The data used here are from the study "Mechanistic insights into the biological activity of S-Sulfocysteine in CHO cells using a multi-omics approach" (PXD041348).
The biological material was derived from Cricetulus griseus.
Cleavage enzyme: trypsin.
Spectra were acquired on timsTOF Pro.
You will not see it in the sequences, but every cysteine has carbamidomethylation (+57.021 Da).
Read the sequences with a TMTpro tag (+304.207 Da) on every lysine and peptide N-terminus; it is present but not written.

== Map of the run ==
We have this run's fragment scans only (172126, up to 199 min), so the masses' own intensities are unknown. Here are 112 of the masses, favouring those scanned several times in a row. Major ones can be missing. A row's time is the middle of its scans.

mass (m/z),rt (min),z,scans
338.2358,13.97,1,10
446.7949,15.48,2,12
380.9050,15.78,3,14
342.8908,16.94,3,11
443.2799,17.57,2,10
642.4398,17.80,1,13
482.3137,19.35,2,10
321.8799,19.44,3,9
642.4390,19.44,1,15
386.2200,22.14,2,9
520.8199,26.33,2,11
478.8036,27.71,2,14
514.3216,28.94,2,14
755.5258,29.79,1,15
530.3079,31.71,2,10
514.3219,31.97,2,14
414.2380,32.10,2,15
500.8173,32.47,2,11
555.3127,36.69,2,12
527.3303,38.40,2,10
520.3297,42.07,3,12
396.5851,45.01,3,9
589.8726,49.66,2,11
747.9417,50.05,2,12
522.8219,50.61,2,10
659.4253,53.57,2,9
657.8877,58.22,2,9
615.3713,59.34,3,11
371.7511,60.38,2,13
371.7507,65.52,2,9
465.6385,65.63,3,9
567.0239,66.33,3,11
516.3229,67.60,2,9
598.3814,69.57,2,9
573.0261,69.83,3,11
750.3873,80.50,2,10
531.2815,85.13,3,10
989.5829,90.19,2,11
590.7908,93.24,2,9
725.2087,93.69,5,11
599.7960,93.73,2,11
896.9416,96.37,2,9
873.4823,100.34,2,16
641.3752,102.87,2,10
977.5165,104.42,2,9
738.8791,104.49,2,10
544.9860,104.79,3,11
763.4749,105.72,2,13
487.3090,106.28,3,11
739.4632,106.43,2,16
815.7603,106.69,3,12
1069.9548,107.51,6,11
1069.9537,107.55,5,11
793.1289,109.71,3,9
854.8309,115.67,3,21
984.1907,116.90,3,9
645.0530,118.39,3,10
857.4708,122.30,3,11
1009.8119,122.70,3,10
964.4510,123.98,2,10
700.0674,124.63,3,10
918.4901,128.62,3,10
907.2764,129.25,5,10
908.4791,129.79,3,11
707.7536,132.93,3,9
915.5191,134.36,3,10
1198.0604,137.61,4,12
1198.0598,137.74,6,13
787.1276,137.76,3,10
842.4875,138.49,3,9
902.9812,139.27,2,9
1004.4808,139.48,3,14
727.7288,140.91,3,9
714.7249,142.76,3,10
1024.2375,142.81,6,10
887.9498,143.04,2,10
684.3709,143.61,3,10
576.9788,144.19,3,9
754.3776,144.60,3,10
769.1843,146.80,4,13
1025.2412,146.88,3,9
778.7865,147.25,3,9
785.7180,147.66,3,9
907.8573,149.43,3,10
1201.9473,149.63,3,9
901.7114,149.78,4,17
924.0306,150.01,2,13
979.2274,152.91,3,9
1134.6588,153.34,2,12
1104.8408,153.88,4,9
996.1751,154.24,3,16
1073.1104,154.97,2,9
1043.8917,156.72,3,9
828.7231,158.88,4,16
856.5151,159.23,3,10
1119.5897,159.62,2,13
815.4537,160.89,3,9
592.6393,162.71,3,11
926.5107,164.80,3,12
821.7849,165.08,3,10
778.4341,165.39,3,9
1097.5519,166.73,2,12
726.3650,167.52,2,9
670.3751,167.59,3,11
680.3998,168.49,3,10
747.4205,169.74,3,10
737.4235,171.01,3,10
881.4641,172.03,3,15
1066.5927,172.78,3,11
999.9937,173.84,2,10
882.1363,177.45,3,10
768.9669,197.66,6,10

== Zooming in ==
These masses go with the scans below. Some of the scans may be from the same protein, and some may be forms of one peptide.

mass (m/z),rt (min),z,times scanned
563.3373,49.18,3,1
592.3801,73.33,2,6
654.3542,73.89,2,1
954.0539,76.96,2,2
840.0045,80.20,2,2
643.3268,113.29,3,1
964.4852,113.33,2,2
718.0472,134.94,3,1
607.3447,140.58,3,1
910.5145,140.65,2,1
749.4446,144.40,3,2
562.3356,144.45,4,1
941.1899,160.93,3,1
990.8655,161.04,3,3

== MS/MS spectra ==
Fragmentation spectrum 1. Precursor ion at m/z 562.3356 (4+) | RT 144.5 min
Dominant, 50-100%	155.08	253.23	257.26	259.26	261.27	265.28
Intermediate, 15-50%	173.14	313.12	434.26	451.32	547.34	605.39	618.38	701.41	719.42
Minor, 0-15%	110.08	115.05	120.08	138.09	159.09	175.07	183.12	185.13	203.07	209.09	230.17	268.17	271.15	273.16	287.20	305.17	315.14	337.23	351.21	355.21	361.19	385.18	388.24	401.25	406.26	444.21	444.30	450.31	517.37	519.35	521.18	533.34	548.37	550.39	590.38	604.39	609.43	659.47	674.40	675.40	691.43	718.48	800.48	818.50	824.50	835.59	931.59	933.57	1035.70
Fragment annotation: 268.17 internal-PGL, 406.26 a1, 434.26 b1, 444.21 internal-LSDQ, 451.32 y1, 519.35 a2, 547.34 b2, 548.37 y2, 590.38 a3, 605.39 y3, 618.38 b3, 691.43 a4, 701.41 b4-H2O, 718.48 y4, 719.42 b4, 800.48 b5-H2O, 818.50 b5
Putative peptide: ELATVLSDQPGLLGPK
Certainty: almost certain

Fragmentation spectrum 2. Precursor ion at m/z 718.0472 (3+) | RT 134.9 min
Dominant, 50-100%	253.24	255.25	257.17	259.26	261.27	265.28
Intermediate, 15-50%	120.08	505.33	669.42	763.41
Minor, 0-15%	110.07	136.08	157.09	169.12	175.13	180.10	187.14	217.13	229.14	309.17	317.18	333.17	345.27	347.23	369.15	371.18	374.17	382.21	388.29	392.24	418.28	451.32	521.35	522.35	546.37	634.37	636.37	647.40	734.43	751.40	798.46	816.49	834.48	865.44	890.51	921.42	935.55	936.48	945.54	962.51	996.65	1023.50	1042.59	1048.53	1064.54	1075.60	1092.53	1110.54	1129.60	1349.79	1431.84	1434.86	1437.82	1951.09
Fragment annotation: 120.08 F immonium, 374.17 internal-PFE, 392.24 b1, 451.32 y1, 505.33 b2, 522.35 y2, 636.37 b3, 669.42 y3, 751.40 b4, 798.46 y4, 865.44 b5, 936.48 b6, 945.54 y5, 1023.50 b7, 1042.59 y6, 1092.53 b8-H2O, 1110.54 b8, 1129.60 y7
Putative peptide: SLMDNASSPFEFAK
Certainty: almost certain

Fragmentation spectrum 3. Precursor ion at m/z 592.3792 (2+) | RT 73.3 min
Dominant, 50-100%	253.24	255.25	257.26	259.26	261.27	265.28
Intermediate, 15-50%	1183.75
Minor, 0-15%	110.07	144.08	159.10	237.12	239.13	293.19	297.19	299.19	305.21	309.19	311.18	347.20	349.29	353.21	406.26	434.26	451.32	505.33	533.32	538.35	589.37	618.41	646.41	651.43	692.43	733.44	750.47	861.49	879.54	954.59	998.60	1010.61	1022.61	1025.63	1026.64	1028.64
Fragment annotation: 110.07 H immonium, 406.26 a1, 434.26 b1, 505.33 b6++, 533.32 b2, 538.35 y4, 618.41 a3, 646.41 b3, 651.43 y5, 1183.75 p
Putative peptide: EVLHLLR
Certainty: highly likely

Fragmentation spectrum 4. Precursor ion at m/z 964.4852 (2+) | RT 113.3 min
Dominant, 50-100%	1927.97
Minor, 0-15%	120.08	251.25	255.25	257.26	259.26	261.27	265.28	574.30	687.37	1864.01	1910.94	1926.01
Fragment annotation: 120.08 F immonium, 574.30 y5, 687.37 y6, 1927.97 p
Putative peptide: MFQQCLELPSQSR
Certainty: about even

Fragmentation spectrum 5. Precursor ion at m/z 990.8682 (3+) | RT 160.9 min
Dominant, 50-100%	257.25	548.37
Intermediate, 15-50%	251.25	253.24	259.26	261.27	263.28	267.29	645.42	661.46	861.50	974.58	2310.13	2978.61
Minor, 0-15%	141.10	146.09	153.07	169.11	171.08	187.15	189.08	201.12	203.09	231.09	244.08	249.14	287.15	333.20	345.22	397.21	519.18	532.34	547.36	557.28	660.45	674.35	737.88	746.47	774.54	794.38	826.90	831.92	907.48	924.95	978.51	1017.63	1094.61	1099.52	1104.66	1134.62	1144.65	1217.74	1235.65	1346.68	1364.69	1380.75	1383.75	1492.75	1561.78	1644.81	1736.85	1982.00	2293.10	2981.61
Fragment annotation: 519.18 internal-CTEQ, 532.34 b2, 548.37 y2, 645.42 b3, 661.46 y3, 746.47 b4, 774.54 y4, 861.50 b5, 974.58 b6, 1017.63 y6, 1104.66 y7, 1134.62 b7, 1217.74 y8, 1235.65 b8, 1346.68 b9-H2O, 1364.69 b9, 1492.75 b10, 2293.10 b17-NH3, 2310.13 b17
Putative peptide: NLITDICTEQCTLSDQLLPK
Certainty: almost certain

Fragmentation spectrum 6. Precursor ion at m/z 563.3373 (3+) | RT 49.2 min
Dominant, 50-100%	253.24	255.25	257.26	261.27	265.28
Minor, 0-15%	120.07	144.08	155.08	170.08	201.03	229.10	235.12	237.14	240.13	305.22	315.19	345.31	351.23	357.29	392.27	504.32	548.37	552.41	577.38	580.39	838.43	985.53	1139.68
Fragment annotation: 305.22 whole tag, 548.37 y2
Putative peptide: KACGDPK
Certainty: about even

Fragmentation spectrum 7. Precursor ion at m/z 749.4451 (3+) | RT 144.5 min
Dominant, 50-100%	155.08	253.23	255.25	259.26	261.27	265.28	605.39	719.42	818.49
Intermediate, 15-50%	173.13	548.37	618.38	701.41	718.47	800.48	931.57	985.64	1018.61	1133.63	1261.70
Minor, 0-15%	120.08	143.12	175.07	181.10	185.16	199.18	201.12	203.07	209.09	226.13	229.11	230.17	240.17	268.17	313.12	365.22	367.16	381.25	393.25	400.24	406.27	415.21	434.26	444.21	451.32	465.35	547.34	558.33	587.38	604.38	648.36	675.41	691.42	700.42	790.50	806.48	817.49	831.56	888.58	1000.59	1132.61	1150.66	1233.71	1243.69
The same neutral mass as scan 1, at another charge and at about the same time. Recurring here: that scan's b2, b3, b4, b5, y1, y2, y3 and y4.
Fragment annotation: 203.07 internal-SD, 268.17 internal-PGL, 381.25 internal-PGLL, 415.21 internal-VLSD, 434.26 b1, 444.21 internal-LSDQ, 451.32 y1, 547.34 b2, 548.37 y2, 587.38 y3-H2O, 605.39 y3, 618.38 b3, 701.41 b4-H2O, 718.47 y4, 719.42 b4, 790.50 a5, 800.48 b5-H2O, 818.49 b5, 831.56 y5, 888.58 y6, 931.57 b6, 985.64 y7, 1000.59 b7-H2O, 1018.61 b7, 1133.63 b8, 1243.69 b9-H2O, 1261.70 b9
Putative peptide: ELATVLSDQPGLLGPK
Certainty: almost certain

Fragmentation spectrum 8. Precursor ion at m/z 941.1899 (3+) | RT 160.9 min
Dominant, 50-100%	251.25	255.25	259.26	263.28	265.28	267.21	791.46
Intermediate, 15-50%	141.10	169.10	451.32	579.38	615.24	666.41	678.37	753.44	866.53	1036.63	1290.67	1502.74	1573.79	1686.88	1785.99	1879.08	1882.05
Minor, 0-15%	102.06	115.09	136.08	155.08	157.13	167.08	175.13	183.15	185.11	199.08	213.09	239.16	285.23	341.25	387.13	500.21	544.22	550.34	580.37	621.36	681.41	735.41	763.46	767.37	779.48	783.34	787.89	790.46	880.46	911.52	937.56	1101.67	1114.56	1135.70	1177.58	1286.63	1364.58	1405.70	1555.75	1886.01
Fragment annotation: 387.13 internal-PCE, 451.32 y1, 500.21 internal-LPCE, 579.38 y2, 615.24 internal-PCEID, 621.36 b4, 666.41 y3, 678.37 b5, 753.44 y4, 763.46 a6, 791.46 b6, 866.53 y5, 937.56 y6, 1036.63 y7, 1135.70 y8, 1177.58 b9, 1290.67 b10, 1405.70 b11, 1502.74 b12, 1573.79 b13, 1686.88 b14
Putative peptide: SSAAGLPCEIDPALVVALSSQK
Certainty: almost certain

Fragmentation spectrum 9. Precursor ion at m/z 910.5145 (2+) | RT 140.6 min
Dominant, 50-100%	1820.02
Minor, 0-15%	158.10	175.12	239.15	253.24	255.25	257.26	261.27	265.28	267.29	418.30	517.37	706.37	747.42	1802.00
Fragment annotation: 175.12 y1, 418.30 b1, 517.37 b2, 747.42 y6, 1820.02 p
Putative peptide: LVVENVDVLTQMR
Certainty: highly likely

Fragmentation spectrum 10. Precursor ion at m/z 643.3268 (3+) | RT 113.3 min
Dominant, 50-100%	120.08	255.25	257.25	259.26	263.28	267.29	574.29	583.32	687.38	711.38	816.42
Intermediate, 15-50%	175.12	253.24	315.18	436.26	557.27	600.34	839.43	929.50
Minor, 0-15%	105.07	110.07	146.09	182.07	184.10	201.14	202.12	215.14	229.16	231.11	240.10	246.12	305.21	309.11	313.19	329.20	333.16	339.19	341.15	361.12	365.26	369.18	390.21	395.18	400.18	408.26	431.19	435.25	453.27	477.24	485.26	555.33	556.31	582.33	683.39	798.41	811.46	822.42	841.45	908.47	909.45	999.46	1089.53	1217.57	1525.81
Fragment annotation: 120.08 F immonium, 305.21 whole tag, 390.21 y3, 400.18 internal-PSQS, 408.26 a1, 436.26 b1, 453.27 internal-LELP, 477.24 y4, 555.33 a2, 557.27 y5-NH3, 574.29 y5, 583.32 b2, 683.39 a3, 687.38 y6, 711.38 b3, 798.41 y7-H2O, 816.42 y7, 822.42 b4-NH3, 839.43 b4, 929.50 y8, 999.46 b5, 1089.53 y9, 1217.57 y10
Putative peptide: MFQQCLELPSQSR
Certainty: almost certain

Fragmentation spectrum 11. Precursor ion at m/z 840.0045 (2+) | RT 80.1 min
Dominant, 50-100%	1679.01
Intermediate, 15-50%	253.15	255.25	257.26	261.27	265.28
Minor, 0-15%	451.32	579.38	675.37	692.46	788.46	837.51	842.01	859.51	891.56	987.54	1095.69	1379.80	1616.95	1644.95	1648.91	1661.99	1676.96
Fragment annotation: 451.32 y1, 579.38 y2, 675.37 b3, 692.46 y3, 788.46 b4, 859.51 b5, 891.56 y5, 987.54 b6, 1679.01 p
Putative peptide: NQQLAQLQK
Certainty: highly likely

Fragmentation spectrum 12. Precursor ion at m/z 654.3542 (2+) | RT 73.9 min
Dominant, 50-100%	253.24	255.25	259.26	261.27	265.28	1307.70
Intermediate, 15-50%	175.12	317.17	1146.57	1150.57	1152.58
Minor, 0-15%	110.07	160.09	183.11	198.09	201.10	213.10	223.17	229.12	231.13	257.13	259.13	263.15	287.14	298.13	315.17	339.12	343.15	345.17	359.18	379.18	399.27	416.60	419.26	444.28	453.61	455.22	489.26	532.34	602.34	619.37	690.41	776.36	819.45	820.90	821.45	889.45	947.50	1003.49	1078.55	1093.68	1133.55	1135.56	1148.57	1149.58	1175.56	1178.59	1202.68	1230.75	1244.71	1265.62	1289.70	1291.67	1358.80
Fragment annotation: 175.12 y1, 345.17 y5++, 419.26 b1, 489.26 y3, 532.34 b2, 602.34 b3-NH3, 619.37 b3, 690.41 b4, 776.36 y6, 819.45 b5, 889.45 y7, 947.50 b6, 1307.70 p
Putative peptide: NLSAEQWR
Certainty: highly likely

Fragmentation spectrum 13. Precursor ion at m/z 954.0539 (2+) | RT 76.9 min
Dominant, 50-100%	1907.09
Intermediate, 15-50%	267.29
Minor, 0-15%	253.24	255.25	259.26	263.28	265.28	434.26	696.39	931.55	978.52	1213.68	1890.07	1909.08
Fragment annotation: 1907.09 p
Putative peptide: NNNQQLAQLQK
Certainty: about even

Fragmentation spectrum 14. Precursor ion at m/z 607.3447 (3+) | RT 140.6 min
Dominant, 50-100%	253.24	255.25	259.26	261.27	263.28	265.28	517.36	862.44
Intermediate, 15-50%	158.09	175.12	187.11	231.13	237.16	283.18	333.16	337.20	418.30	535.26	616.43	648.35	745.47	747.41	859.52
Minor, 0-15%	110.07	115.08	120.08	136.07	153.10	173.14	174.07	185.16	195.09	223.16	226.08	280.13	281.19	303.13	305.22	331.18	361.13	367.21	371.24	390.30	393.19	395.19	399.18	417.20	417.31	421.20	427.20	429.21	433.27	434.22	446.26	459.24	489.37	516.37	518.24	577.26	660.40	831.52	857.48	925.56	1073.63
Same neutral mass as scan 9, at another charge and at about the same time. Shared peaks include scan 9's b1, b2, y1 and y6.
Fragment annotation: 158.09 y1-NH3, 175.12 y1, 390.30 a1, 418.30 b1, 434.22 y3, 489.37 a2, 517.36 b2, 518.24 y4-NH3, 535.26 y4, 616.43 b3, 648.35 y5, 745.47 b4, 747.41 y6, 831.52 a5, 859.52 b5, 862.44 y7
Putative peptide: LVVENVDVLTQMR
Certainty: almost certain

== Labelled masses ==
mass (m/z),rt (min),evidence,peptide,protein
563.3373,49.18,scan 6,KACGDPK (uncertain),"Nckap1, if the peptide is right"
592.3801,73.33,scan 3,EVLHLLR,Ttc26
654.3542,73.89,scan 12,NLSAEQWR,Nckap1
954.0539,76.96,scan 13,NNNQQLAQLQK (uncertain),"Nckap1, if the peptide is right"
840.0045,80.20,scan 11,NQQLAQLQK,Nckap1
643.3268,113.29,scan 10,MFQQCLELPSQSR,Nckap1
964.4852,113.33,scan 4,MFQQCLELPSQSR (uncertain),"Nckap1, if the peptide is right"
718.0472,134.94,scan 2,SLMDNASSPFEFAK,Ttc26
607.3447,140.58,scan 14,LVVENVDVLTQMR,Nckap1
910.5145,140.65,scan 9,LVVENVDVLTQMR,Nckap1
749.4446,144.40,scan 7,ELATVLSDQPGLLGPK,Nckap1
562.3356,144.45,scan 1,ELATVLSDQPGLLGPK,Nckap1
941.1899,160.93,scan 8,SSAAGLPCEIDPALVVALSSQK,Nckap1
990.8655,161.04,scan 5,NLITDICTEQCTLSDQLLPK,Nckap1

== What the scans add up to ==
- Scans 1, 5, 7, 8, 9, 10, 11, 12 and 14: 7 peptides of Nck-associated protein 1 (Nckap1, A0A8C2MBB1). These scans cover residues 79-87, 224-231, 358-373, 558-570, 618-637, 875-887 and 968-989 of its 1134 residues. Scans 4, 6 and 13 may belong here too.
- Scans 2 and 3: 2 peptides of Intraflagellar transport protein 56 (Ttc26, A0A9J7F4P1). These scans cover residues 251-264 and 530-536 of its 561 residues.